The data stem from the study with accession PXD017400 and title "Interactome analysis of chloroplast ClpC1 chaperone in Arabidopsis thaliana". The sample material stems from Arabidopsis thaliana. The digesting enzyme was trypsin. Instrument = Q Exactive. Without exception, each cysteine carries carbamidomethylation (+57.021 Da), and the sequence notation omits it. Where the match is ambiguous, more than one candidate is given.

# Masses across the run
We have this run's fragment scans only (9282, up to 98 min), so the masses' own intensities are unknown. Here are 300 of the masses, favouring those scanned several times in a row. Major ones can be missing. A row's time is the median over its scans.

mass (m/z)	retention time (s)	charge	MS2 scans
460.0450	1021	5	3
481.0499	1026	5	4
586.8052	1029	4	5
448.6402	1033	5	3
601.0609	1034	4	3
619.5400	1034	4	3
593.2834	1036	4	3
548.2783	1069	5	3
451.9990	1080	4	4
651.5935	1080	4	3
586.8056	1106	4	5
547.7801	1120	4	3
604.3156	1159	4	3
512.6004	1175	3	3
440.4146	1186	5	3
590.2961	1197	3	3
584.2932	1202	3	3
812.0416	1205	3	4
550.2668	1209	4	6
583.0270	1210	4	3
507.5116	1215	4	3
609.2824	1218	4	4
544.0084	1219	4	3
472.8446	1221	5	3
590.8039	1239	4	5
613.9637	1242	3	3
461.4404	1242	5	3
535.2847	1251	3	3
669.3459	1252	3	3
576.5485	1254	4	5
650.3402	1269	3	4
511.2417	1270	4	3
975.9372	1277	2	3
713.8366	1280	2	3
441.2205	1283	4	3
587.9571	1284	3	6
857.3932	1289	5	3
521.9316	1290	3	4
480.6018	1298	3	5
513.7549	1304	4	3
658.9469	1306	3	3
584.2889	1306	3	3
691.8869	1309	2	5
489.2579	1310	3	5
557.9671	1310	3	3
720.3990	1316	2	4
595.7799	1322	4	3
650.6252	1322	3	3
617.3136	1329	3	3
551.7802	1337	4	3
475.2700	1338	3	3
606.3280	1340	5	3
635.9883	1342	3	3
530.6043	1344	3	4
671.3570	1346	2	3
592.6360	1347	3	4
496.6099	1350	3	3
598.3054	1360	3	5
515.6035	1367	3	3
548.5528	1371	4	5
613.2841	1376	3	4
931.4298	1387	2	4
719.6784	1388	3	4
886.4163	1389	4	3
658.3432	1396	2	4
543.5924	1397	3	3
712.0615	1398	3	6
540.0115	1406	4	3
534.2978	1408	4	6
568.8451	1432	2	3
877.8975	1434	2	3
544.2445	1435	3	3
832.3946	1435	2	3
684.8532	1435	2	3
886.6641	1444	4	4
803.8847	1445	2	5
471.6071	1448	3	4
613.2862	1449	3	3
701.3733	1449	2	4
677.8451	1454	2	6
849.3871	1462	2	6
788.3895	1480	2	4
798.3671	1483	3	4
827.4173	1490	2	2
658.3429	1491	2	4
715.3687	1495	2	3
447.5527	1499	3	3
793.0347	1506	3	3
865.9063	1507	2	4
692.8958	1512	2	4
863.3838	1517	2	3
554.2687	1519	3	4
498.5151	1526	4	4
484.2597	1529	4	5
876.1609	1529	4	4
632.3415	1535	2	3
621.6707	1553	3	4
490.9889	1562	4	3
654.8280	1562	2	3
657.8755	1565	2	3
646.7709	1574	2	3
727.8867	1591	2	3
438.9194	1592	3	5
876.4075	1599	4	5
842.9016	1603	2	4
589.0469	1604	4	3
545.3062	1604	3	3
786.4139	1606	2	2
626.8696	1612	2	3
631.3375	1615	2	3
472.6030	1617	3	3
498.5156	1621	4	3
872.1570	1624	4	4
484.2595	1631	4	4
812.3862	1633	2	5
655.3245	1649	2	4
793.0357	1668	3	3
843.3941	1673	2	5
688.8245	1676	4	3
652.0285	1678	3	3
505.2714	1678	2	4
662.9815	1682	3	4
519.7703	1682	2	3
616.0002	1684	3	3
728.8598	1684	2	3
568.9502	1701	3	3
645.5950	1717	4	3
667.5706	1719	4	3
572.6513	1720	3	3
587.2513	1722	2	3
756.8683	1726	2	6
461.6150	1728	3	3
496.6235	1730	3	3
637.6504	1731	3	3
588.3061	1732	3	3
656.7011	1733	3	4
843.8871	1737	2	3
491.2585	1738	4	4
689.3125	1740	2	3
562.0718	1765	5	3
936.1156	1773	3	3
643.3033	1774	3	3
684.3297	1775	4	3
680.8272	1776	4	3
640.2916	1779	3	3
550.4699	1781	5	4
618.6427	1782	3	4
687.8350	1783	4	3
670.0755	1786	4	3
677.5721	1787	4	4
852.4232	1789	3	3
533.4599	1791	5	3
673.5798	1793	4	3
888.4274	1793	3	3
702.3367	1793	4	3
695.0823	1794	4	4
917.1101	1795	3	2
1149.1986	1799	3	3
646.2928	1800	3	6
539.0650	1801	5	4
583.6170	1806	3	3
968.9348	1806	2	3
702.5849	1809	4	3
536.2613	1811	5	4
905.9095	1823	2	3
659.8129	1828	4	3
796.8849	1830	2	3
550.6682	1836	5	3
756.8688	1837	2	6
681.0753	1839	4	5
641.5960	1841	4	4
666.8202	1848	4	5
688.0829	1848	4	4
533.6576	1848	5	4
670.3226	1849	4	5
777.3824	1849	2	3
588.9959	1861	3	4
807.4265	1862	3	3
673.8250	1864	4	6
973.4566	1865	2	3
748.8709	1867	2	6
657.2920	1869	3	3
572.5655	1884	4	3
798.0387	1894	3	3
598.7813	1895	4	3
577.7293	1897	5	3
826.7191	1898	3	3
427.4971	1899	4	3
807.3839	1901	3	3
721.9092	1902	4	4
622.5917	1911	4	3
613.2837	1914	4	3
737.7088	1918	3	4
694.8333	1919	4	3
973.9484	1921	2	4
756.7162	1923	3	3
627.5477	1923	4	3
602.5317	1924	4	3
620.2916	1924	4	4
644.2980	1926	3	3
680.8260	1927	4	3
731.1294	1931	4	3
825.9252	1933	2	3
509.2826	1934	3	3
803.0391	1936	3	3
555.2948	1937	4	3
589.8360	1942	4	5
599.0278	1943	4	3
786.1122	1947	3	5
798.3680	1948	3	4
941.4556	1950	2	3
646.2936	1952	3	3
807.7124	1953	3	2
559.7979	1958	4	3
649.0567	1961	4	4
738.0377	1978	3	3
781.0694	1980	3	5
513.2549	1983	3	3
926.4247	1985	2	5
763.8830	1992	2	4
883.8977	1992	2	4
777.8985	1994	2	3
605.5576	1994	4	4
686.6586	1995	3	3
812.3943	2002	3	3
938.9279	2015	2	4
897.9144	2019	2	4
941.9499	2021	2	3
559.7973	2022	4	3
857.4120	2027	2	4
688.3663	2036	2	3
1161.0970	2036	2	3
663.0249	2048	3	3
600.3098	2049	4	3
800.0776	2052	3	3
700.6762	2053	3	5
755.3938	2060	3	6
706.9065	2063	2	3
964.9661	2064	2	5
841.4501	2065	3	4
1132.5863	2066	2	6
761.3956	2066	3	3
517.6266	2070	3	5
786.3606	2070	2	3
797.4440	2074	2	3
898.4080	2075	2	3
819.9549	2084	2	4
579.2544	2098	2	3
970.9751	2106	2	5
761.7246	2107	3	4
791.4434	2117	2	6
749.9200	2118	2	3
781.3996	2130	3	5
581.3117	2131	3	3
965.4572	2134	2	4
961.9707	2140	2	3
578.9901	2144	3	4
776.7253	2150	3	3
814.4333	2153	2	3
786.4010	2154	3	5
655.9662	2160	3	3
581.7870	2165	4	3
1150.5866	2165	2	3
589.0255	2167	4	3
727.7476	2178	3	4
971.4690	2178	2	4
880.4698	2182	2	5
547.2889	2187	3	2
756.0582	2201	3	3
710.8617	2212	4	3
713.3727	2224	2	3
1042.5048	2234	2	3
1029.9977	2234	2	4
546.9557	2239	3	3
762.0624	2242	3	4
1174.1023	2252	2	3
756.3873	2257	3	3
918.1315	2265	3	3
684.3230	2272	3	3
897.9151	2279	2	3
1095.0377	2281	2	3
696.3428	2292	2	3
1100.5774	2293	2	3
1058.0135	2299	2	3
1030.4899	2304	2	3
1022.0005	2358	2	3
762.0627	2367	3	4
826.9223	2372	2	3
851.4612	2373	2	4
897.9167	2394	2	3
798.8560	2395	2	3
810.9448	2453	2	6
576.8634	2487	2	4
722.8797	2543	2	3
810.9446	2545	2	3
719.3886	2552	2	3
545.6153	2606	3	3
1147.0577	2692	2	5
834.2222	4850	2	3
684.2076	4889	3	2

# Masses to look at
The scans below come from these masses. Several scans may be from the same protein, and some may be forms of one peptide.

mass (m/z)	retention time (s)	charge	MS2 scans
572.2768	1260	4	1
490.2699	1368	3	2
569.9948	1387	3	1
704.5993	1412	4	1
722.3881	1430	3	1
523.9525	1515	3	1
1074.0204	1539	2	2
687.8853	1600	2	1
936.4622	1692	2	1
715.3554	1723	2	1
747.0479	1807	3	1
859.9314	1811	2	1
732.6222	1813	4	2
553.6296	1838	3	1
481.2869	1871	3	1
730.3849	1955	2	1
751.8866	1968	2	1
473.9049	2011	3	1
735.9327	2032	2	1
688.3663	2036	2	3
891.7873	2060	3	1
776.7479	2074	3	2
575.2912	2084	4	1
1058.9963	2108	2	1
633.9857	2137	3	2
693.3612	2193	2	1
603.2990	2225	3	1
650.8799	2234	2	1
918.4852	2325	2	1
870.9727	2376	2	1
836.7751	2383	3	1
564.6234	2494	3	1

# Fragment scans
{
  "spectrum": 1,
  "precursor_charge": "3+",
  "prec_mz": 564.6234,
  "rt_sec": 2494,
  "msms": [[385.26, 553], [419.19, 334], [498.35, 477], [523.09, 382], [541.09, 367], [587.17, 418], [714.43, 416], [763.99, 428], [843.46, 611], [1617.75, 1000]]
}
Rank 1: SELDQYLEESLIPR [highly likely]
Source protein: F18B13.11 protein (F19K16.1, Q9S7T4)
Peak assignments:
385.26,y3
498.35,y4
714.43,y6
843.46,y7

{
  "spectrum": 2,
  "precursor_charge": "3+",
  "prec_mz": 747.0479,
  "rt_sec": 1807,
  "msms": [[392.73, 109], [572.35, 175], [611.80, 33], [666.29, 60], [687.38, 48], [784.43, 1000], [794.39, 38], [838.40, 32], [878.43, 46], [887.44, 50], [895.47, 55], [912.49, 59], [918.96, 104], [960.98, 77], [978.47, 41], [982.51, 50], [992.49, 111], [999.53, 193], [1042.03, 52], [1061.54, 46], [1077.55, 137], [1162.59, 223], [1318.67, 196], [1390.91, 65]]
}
Rank 1: GVVFNEM[+15.9949]KGVYSQPDNILGR [almost certain]
Source protein: Presequence protease 1, chloroplastic/mitochondrial (PREP1, Q9LJL3) (or a close relative)
Peak assignments:
392.73,y7++
572.35,y5
611.80,b11-H2O++
687.38,y6
784.43,y7
895.47,y8-NH3
912.49,y8
918.96,y16++
978.47,b9
982.51,y9-NH3
992.49,y17++
999.53,y9
1042.03,y18++
1077.55,b10
1162.59,y10
1318.67,y12

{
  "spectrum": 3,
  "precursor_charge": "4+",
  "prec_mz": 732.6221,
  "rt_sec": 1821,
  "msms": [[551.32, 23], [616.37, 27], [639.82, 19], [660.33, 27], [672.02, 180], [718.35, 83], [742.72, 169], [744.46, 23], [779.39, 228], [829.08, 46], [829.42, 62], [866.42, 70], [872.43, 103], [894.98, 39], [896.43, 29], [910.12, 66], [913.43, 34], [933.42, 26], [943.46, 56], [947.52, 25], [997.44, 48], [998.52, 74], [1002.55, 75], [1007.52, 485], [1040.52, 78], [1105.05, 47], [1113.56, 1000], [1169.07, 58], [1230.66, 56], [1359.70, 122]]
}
Rank 1: VTIEMQPDPEKATQEEVEEKNILEK [highly likely]
Source protein: Presequence protease 1, chloroplastic/mitochondrial (PREP1, Q9LJL3)
Peak assignments:
551.32,y9++
616.37,y5
672.02,y17+++
742.72,y19+++
744.46,y6
829.08,y21+++
896.43,b8-H2O
943.46,y24+++
998.52,y17-H2O++
1002.55,y8
1007.52,y17++
1105.05,y19-NH3++
1113.56,y19++
1169.07,y20-NH3++
1230.66,y10
1359.70,y11

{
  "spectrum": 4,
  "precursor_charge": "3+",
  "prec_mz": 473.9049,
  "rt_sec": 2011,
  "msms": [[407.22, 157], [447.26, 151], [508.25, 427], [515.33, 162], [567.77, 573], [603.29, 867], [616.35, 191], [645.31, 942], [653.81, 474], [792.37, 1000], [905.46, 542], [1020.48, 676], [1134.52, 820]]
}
Rank 1: LTANDLFHEMTK [almost certain]
Source protein: F18B13.11 protein (F19K16.1, Q9S7T4)
Peak assignments:
508.25,y4
567.77,y9++
603.29,y10++
645.31,y5
653.81,y11++
792.37,y6
905.46,y7
1020.48,y8
1134.52,y9

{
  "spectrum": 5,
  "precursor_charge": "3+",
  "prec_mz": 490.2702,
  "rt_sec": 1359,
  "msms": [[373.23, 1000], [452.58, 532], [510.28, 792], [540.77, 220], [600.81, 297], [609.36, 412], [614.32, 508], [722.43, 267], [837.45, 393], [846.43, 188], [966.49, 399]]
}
Rank 1: IKFNEDLVHPTR [almost certain]
Source protein: DNA-directed RNA polymerase subunit beta'' (rpoC2, P56764)
Peak assignments:
373.23,y3
510.28,y4
540.77,y9++
609.36,y5
614.32,y10++
722.43,y6
837.45,y7
966.49,y8

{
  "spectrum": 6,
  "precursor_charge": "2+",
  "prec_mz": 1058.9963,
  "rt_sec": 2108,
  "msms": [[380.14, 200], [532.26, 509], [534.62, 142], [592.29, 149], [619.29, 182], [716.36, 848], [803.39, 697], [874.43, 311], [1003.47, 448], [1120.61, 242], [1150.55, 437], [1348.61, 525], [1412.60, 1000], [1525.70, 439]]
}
Rank 1: VLSEYLDM[+15.9949]FEASPSPNSSK [almost certain]
Source protein: Presequence protease 1, chloroplastic/mitochondrial (PREP1, Q9LJL3)
Peak assignments:
532.26,y5
592.29,b5
619.29,y6
716.36,y7
803.39,y8
874.43,y9
1003.47,y10
1150.55,y11
1412.60,y13
1525.70,y14

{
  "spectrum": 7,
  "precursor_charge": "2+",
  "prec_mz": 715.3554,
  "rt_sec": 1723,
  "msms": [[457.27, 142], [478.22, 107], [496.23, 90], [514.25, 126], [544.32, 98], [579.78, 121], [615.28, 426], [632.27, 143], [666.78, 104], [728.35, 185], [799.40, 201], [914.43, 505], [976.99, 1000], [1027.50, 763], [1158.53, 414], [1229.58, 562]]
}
Rank 1: SLAMLDAIHDSEK [almost certain]
Source protein: L-arabinokinase (ARA1, O23461)
Peak assignments:
478.22,y4
514.25,y9++
579.78,y10++
615.28,y5
728.35,y6
799.40,y7
914.43,y8
1027.50,y9
1158.53,y10
1229.58,y11

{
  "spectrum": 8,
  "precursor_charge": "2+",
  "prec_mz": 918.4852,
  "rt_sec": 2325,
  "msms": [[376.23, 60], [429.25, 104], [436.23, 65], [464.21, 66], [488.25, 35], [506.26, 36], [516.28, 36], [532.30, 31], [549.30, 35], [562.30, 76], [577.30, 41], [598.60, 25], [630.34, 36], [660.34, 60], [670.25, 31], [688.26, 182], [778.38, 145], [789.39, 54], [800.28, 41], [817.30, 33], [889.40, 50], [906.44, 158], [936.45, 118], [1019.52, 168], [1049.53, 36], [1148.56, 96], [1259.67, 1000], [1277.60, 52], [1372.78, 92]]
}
Rank 1: AATGYLPLIFEGSSPGAGK [highly likely]
Source protein: L-arabinokinase (ARA1, O23461)
Peak assignments:
429.25,y5
464.21,b5
516.28,y6
549.30,a6
577.30,b6
630.34,y13++
660.34,y8
789.39,y9
936.45,y10
1049.53,y11
1259.67,y13
1372.78,y14

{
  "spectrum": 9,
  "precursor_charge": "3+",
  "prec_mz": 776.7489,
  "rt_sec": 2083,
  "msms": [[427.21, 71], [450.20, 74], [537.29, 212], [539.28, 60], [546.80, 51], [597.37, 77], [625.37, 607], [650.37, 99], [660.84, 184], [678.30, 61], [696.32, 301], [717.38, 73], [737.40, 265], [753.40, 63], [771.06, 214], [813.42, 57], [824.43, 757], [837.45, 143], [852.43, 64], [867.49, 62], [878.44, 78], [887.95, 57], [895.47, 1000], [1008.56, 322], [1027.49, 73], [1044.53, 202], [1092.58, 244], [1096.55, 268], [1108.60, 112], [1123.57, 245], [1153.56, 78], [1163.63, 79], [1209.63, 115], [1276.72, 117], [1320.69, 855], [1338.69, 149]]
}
Rank 1: unknown

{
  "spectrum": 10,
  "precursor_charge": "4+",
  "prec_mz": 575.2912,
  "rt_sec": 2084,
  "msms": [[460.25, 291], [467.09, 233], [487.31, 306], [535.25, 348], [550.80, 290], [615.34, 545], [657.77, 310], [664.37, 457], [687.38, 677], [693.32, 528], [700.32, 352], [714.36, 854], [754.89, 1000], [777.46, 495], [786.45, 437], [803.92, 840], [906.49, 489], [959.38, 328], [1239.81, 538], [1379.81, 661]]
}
Rank 1: SAFGKDSPPDDFKELAFEVAK [highly likely]
Source protein: Disease resistance protein RPP5 (RPP5, F4JNB7) (or a close relative)
Peak assignments:
664.37,y6
693.32,b7
754.89,y13++
777.46,y7
906.49,y8

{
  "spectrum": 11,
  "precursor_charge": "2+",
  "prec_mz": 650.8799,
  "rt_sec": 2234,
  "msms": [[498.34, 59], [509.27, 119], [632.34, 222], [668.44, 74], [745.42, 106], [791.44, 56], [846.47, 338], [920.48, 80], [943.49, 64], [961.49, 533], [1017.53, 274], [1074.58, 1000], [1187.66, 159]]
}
Rank 1: ILLDTLTENLR [almost certain]
Source protein: Tubulin-folding cofactor D (TFCD, Q8L5R3)
Peak assignments:
632.34,y5
745.42,y6
846.47,y7
943.49,y8-H2O
961.49,y8
1074.58,y9
1187.66,y10

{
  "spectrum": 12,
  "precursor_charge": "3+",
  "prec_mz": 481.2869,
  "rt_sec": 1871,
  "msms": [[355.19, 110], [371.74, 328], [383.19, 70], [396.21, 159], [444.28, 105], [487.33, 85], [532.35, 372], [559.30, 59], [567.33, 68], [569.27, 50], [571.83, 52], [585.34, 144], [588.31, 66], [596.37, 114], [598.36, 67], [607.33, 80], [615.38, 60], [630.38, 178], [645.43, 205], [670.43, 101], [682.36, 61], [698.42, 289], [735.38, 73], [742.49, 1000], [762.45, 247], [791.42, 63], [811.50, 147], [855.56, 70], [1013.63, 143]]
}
Rank 1: LWEGTLPLGSLKK [almost certain]
Source protein: Disease resistance protein RPP5 (RPP5, F4JNB7) (or a close relative)
Peak assignments:
371.74,y7++
532.35,y5
569.27,b5-H2O
571.83,y11++
596.37,int(PLGSLK)
645.43,y6
682.36,b6-H2O
742.49,y7
855.56,y8
1013.63,y10

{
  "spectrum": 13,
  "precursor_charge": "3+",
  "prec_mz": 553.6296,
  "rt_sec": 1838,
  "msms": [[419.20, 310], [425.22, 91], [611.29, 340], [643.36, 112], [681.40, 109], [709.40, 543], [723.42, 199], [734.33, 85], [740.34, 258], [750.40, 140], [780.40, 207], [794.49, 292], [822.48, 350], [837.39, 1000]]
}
Rank 1: VPGRDIAIPEWYSR [highly likely]
Source protein: L-arabinokinase (ARA1, O23461)
Peak assignments:
419.20,y6++
425.22,y3
611.29,y4
709.40,b7
740.34,y5
780.40,y13++
794.49,a8
822.48,b8
837.39,y6

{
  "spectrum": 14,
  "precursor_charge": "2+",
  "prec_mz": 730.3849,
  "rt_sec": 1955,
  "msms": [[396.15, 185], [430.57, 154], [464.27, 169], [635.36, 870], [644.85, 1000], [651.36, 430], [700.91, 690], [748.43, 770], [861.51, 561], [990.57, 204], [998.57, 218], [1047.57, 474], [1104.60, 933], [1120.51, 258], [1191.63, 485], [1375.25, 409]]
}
Rank 1: NGPSGGEIIGNFGLK [almost certain]
Source protein: Protein argonaute 2 (AGO2, Q9SHF3)
Peak assignments:
396.15,b5-NH3
635.36,y6
644.85,y13++
748.43,y7
861.51,y8
990.57,y9
1047.57,y10
1104.60,y11
1191.63,y12

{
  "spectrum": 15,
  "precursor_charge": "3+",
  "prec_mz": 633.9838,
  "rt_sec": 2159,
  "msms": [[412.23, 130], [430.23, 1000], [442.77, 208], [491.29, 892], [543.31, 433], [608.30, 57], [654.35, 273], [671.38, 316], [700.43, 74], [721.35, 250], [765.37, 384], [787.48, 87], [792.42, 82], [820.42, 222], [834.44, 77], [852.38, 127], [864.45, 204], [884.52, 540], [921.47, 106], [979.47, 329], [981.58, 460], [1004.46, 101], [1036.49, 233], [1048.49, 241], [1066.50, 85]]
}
Rank 1: AIIGTIGDVDSYQLPDAK with an aluminium ion in place of three protons (+23.958 Da) (unlocalised) [about even]
Source protein: Presequence protease 1, chloroplastic/mitochondrial (PREP1, Q9LJL3) (or a close relative), if the peptide is right
Peak assignments:
430.23,y4
543.31,y5
654.35,y6-NH3
671.38,y6
765.37,b8
834.44,y7
864.45,b9
921.47,y8
979.47,b10
1036.49,y9
1048.49,b11-H2O
1066.50,b11

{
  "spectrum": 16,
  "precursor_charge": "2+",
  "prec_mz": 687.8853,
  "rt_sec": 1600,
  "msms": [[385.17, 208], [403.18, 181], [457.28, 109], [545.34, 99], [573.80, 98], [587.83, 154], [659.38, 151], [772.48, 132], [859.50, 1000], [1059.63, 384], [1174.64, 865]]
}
Rank 1: SIDSISLNLEKR [almost certain]
Source protein: DNA-directed RNA polymerase subunit beta'' (rpoC2, P56764)
Peak assignments:
385.17,b4-H2O
403.18,b4
545.34,y4
587.83,y10++
659.38,y5
772.48,y6
859.50,y7
1059.63,y9
1174.64,y10

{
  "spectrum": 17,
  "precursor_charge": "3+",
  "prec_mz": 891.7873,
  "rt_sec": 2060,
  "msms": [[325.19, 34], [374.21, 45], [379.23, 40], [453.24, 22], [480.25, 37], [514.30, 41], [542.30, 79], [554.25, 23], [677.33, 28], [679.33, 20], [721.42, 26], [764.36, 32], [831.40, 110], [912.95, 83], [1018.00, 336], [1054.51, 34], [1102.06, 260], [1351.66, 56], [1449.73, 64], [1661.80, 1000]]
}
Rank 1: AVATQPAPLYPDVGQDEAEKLGFEK [highly likely]
Source protein: Presequence protease 1, chloroplastic/mitochondrial (PREP1, Q9LJL3)
Peak assignments:
325.19,b4-H2O
374.21,int(PLY)
379.23,int(PAPL)
453.24,b5-H2O
480.25,y4
542.30,int(PAPLY)
721.42,y6
831.40,y15++
912.95,y16++
1018.00,y18++
1102.06,y20++
1449.73,y13
1661.80,y15

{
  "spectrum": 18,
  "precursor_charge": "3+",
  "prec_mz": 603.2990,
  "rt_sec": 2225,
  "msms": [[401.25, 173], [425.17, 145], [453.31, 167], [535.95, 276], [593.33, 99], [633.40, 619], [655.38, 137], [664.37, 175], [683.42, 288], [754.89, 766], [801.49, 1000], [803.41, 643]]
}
Rank 1: DSPPDDFKELAFEVAK [highly likely]
Source protein: Disease resistance protein RPP5 (RPP5, F4JNB7) (or a close relative)
Peak assignments:
593.33,y5
664.37,y6
754.89,y13++
803.41,y14++

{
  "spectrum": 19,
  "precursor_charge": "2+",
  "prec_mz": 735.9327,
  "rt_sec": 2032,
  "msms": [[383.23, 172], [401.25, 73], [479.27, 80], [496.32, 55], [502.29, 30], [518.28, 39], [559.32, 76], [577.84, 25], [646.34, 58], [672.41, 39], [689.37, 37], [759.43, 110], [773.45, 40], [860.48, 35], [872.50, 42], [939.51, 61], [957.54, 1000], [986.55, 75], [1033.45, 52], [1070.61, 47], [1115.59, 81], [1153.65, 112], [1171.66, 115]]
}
Rank 1: SLVTLPSTIGNLQK [almost certain]
Source protein: Disease resistance protein RPP5 (RPP5, F4JNB7)
Peak assignments:
383.23,b4-H2O
401.25,b4
479.27,y9++
496.32,b5-H2O
502.29,y4
559.32,y5
672.41,y6
773.45,y7
860.48,y8
939.51,y9-H2O
957.54,y9
1070.61,y10
1153.65,y11-H2O
1171.66,y11
Probable second peptide in the scan: EVQENILQEIEK, 2+, precursor 736.39. Ions: y5 646.34, y7 872.50, y8 986.55, y9 1115.59

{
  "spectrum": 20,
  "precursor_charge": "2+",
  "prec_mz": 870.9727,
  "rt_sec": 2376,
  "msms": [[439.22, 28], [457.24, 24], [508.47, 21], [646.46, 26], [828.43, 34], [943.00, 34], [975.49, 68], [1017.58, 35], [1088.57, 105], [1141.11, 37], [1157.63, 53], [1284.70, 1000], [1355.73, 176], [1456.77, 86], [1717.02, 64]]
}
Rank 1: GNITAPVIFALENEPR [highly likely]
Source protein: Solanesyl diphosphate synthase 2, chloroplastic (SPS2, Q76FS5)
Peak assignments:
439.22,b5-H2O
457.24,b5
828.43,y7
975.49,y8
1088.57,y9
1284.70,y11
1355.73,y12
1456.77,y13

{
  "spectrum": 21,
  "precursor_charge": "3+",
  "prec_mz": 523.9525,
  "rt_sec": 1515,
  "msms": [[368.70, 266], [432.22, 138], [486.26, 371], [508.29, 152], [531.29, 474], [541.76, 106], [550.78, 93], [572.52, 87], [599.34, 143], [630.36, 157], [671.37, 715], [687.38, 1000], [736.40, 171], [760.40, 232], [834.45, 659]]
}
Rank 1: DIKIEHFGVVEQR [almost certain]
Source protein: Disease resistance protein RPP5 (RPP5, F4JNB7) (or a close relative)
Peak assignments:
368.70,b6++
432.22,y3
486.26,y8++
508.29,int(KIEH)
531.29,y4
541.76,y9-H2O++
550.78,y9++
599.34,b5
630.36,y5
671.37,y11++
687.38,y6
736.40,b6
834.45,y7

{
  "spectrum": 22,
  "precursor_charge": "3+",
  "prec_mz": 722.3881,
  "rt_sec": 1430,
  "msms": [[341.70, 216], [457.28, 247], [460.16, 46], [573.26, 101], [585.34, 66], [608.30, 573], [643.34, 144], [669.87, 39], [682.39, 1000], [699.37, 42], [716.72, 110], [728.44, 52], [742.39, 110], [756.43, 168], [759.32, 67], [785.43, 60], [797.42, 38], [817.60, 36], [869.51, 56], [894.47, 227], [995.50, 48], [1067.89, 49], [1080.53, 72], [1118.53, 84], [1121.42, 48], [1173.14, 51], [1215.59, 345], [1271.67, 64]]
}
Rank 1: ATEELKLKQETPDPPEALR [highly likely]
Source protein: Presequence protease 1, chloroplastic/mitochondrial (PREP1, Q9LJL3)
Peak assignments:
341.70,y6++
457.28,b8++
585.34,y5
682.39,y6
716.72,parent-NH3+++
742.39,b13++
785.43,b7
797.42,y7
894.47,y8
995.50,y9
1271.67,b11

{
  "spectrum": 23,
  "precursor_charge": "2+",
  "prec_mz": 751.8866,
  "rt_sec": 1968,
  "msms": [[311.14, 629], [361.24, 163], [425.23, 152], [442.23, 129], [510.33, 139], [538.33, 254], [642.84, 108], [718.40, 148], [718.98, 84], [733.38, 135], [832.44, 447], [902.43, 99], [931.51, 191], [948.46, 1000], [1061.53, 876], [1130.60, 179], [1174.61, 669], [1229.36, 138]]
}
Rank 1: EAQLIDDDLETLK [highly likely]
Source protein: Vacuolar-sorting protein BRO1 (BRO1, F4HXZ1)
Peak assignments:
311.14,b3-H2O
361.24,y3
442.23,b4
642.84,y11-H2O++
718.40,y6
948.46,y8
1061.53,y9
1174.61,y10

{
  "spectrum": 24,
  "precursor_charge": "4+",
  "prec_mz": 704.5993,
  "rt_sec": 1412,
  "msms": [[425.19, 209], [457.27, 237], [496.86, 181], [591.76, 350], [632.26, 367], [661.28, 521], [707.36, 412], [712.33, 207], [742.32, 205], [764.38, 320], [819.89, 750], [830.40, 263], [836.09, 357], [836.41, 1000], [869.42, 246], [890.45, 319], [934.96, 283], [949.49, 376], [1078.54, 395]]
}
Rank 1: FYNLNKEEKESAGQVELESDKETK [highly likely]
Source protein: Protein TIC 214 (TIC214, P56785)
Peak assignments:
425.19,b3
707.36,y6
819.89,b14++
836.41,y7
869.42,b15++
949.49,y8
1078.54,y9

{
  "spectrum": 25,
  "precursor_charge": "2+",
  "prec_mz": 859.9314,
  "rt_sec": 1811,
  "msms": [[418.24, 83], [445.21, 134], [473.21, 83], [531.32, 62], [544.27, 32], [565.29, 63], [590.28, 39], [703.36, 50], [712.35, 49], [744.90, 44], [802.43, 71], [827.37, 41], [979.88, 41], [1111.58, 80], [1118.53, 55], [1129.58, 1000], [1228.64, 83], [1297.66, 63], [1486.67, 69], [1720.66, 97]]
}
Rank 1: EPTYVPTEVGDIN[+0.9840]GVK [highly likely]
Source protein: Presequence protease 1, chloroplastic/mitochondrial (PREP1, Q9LJL3)
Peak assignments:
418.24,y4
473.21,b4-H2O
531.32,y5
565.29,y11++
590.28,b5
703.36,y7
802.43,y8
1111.58,y11-H2O
1129.58,y11
1228.64,y12

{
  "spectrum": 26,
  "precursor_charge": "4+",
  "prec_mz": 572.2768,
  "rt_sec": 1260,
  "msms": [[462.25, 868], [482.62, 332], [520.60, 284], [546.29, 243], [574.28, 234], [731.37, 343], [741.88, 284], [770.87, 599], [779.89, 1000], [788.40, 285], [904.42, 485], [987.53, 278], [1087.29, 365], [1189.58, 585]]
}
Rank 1: DQVEAANPGTNVSVSKDHFDR [highly likely]
Source protein: AT5g35440/MOK9_2 (NOT10, Q93ZI7)
Peak assignments:
574.28,y4
731.37,y13++
770.87,y14-H2O++
779.89,y14++
904.42,y7
1189.58,y10

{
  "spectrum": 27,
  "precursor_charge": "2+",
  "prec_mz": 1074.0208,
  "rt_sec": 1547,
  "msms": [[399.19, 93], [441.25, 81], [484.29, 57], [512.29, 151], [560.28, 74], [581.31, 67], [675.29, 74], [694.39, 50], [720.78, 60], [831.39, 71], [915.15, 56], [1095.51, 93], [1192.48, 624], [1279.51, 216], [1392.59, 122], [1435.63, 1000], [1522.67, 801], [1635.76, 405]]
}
Rank 1: IAQQALSPENTYGVDSGGDPK [highly likely]
Source protein: Presequence protease 1, chloroplastic/mitochondrial (PREP1, Q9LJL3)
Peak assignments:
399.19,y4-NH3
441.25,b4
484.29,a5
512.29,b5
560.28,y6
675.29,y7
694.39,b7-H2O
831.39,y9
1095.51,y11
1435.63,y14
1522.67,y15
1635.76,y16

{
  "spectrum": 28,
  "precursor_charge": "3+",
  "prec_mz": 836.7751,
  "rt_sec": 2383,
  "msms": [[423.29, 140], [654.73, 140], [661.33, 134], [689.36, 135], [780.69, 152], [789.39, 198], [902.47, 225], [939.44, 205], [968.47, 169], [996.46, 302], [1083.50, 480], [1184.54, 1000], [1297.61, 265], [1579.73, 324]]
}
Rank 1: AAVNAAYAGIPVIITSGYSAENIDK [highly likely]
Source protein: Delta-1-pyrroline-5-carboxylate synthase A (P5CSA, P54887)
Peak assignments:
661.33,b7
789.39,b9
902.47,b10
939.44,y8
996.46,y9
1083.50,y10
1184.54,y11

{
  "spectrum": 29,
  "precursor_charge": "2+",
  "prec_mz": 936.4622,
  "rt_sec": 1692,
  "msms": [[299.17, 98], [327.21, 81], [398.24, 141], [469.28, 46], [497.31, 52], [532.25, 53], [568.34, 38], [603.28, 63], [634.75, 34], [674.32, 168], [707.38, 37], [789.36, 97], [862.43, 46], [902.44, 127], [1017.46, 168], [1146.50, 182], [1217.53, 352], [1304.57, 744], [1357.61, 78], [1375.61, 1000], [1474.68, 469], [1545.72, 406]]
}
Rank 1: GVAVAVASAEDIDAANNER [almost certain]
Source protein: Presequence protease 1, chloroplastic/mitochondrial (PREP1, Q9LJL3)
Peak assignments:
327.21,b4
398.24,b5
497.31,b6
532.25,y4
568.34,b7
603.28,y5
674.32,y6
789.36,y7
902.44,y8
1017.46,y9
1146.50,y10
1217.53,y11
1304.57,y12
1357.61,y13-H2O
1375.61,y13
1474.68,y14
1545.72,y15

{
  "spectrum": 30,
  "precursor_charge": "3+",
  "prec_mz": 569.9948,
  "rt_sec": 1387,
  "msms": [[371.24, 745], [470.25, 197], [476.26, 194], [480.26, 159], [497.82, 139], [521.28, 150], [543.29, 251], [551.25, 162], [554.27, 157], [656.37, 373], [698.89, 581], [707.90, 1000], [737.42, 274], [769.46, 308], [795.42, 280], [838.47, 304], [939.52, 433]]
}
Rank 1: KREEILTTSLKDFK [highly likely]
Source protein: Presequence protease 1, chloroplastic/mitochondrial (PREP1, Q9LJL3)
Peak assignments:
470.25,y8++
521.28,b9-NH3++
543.29,b4
656.37,b5
698.89,b12-H2O++
707.90,b12++
737.42,y6
769.46,b6
838.47,y7
939.52,y8

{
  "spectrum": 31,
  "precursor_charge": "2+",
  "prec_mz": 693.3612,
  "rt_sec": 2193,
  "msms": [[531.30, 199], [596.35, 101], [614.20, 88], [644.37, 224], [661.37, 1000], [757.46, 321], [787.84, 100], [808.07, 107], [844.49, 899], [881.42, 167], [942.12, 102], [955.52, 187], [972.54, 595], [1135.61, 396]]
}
Rank 1: SYYQSLIENLR [almost certain]
Source protein: Exportin-T (PSD, Q7PC79)
Peak assignments:
531.30,y4
644.37,y5
757.46,y6
844.49,y7
955.52,y8-NH3
972.54,y8
1135.61,y9

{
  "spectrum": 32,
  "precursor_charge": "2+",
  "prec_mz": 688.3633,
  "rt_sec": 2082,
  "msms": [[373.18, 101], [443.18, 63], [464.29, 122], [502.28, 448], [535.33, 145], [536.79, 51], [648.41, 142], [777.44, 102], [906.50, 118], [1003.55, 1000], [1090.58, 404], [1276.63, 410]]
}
Rank 1: VGESPEEIAGFLK [almost certain]
Source protein: Brefeldin A-inhibited guanine nucleotide-exchange protein 2 (BIG2, Q9LZX8)
Peak assignments:
443.18,int(ESPE)
464.29,y4
502.28,y9++
535.33,y5
536.79,y10-H2O++
648.41,y6
777.44,y7
906.50,y8
1003.55,y9
1090.58,y10
1276.63,y12

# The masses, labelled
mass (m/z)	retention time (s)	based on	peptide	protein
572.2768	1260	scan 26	DQVEAANPGTNVSVSKDHFDR	NOT10
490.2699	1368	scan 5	IKFNEDLVHPTR	rpoC2
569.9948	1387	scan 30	KREEILTTSLKDFK	PREP1
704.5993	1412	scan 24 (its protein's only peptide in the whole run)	FYNLNKEEKESAGQVELESDKETK	TIC214 (rests on one peptide)
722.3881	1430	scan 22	ATEELKLKQETPDPPEALR	PREP1
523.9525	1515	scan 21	DIKIEHFGVVEQR	RPP5 (or a close relative)
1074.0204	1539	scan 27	IAQQALSPENTYGVDSGGDPK	PREP1
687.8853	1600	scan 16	SIDSISLNLEKR	rpoC2
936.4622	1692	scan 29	GVAVAVASAEDIDAANNER	PREP1
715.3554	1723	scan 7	SLAMLDAIHDSEK	ARA1
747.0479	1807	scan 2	GVVFNEM[+15.9949]KGVYSQPDNILGR	PREP1 (or a close relative)
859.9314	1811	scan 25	EPTYVPTEVGDIN[+0.9840]GVK	PREP1
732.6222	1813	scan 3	VTIEMQPDPEKATQEEVEEKNILEK	PREP1
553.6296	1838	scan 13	VPGRDIAIPEWYSR	ARA1
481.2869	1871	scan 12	LWEGTLPLGSLKK	RPP5 (or a close relative)
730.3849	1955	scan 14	NGPSGGEIIGNFGLK	AGO2
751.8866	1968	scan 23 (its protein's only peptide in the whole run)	EAQLIDDDLETLK	BRO1 (rests on one peptide)
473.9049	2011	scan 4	LTANDLFHEMTK	F19K16.1
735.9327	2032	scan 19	SLVTLPSTIGNLQK	RPP5
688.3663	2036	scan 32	VGESPEEIAGFLK	BIG2
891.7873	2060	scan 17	AVATQPAPLYPDVGQDEAEKLGFEK	PREP1
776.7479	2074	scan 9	unassigned	-
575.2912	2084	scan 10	SAFGKDSPPDDFKELAFEVAK	RPP5 (or a close relative)
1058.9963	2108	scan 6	VLSEYLDM[+15.9949]FEASPSPNSSK	PREP1
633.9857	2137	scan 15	AIIGTIGDVDSYQLPDAK and an aluminium ion in place of three protons (+23.958 Da), position not fixed by the fragments (only a guess)	PREP1 (or a close relative), if the peptide is right
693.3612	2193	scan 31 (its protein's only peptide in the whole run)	SYYQSLIENLR	PSD (rests on one peptide)
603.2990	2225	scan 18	DSPPDDFKELAFEVAK	RPP5 (or a close relative)
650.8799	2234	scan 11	ILLDTLTENLR	TFCD
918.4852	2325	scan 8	AATGYLPLIFEGSSPGAGK	ARA1
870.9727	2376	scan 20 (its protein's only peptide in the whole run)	GNITAPVIFALENEPR	SPS2 (rests on one peptide)
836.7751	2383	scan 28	AAVNAAYAGIPVIITSGYSAENIDK	P5CSA
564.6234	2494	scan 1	SELDQYLEESLIPR	F19K16.1

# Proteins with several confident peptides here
- Scans 1 and 4: 2 peptides of F18B13.11 protein (F19K16.1, Q9S7T4). These scans cover residues 435-446 and 976-989 of its 1076 residues.
- Scans 2, 3, 6, 17, 22, 25, 27, 29 and 30: 9 peptides of Presequence protease 1, chloroplastic/mitochondrial (PREP1, Q9LJL3). These scans cover residues 85-109, 257-297, 336-354, 562-586, 602-620, 633-648, 1026-1039 and 1052-1070 of its 1080 residues. 1 of the peptides could also come from a close relative. Scan 15 may belong here too.
- Scans 5 and 16: 2 peptides of DNA-directed RNA polymerase subunit beta'' (rpoC2, P56764). These scans cover residues 362-373 and 1152-1163 of its 1376 residues.
- Scans 7, 8 and 13: 3 peptides of L-arabinokinase (ARA1, O23461). These scans cover residues 451-464, 514-526 and 1009-1027 of its 1039 residues.
- Scans 10, 12, 18, 19 and 21: 5 peptides of Disease resistance protein RPP5 (RPP5, F4JNB7). These scans cover residues 273-285, 356-376, 611-623 and 951-964 of its 1449 residues. 4 of the peptides could also come from a close relative.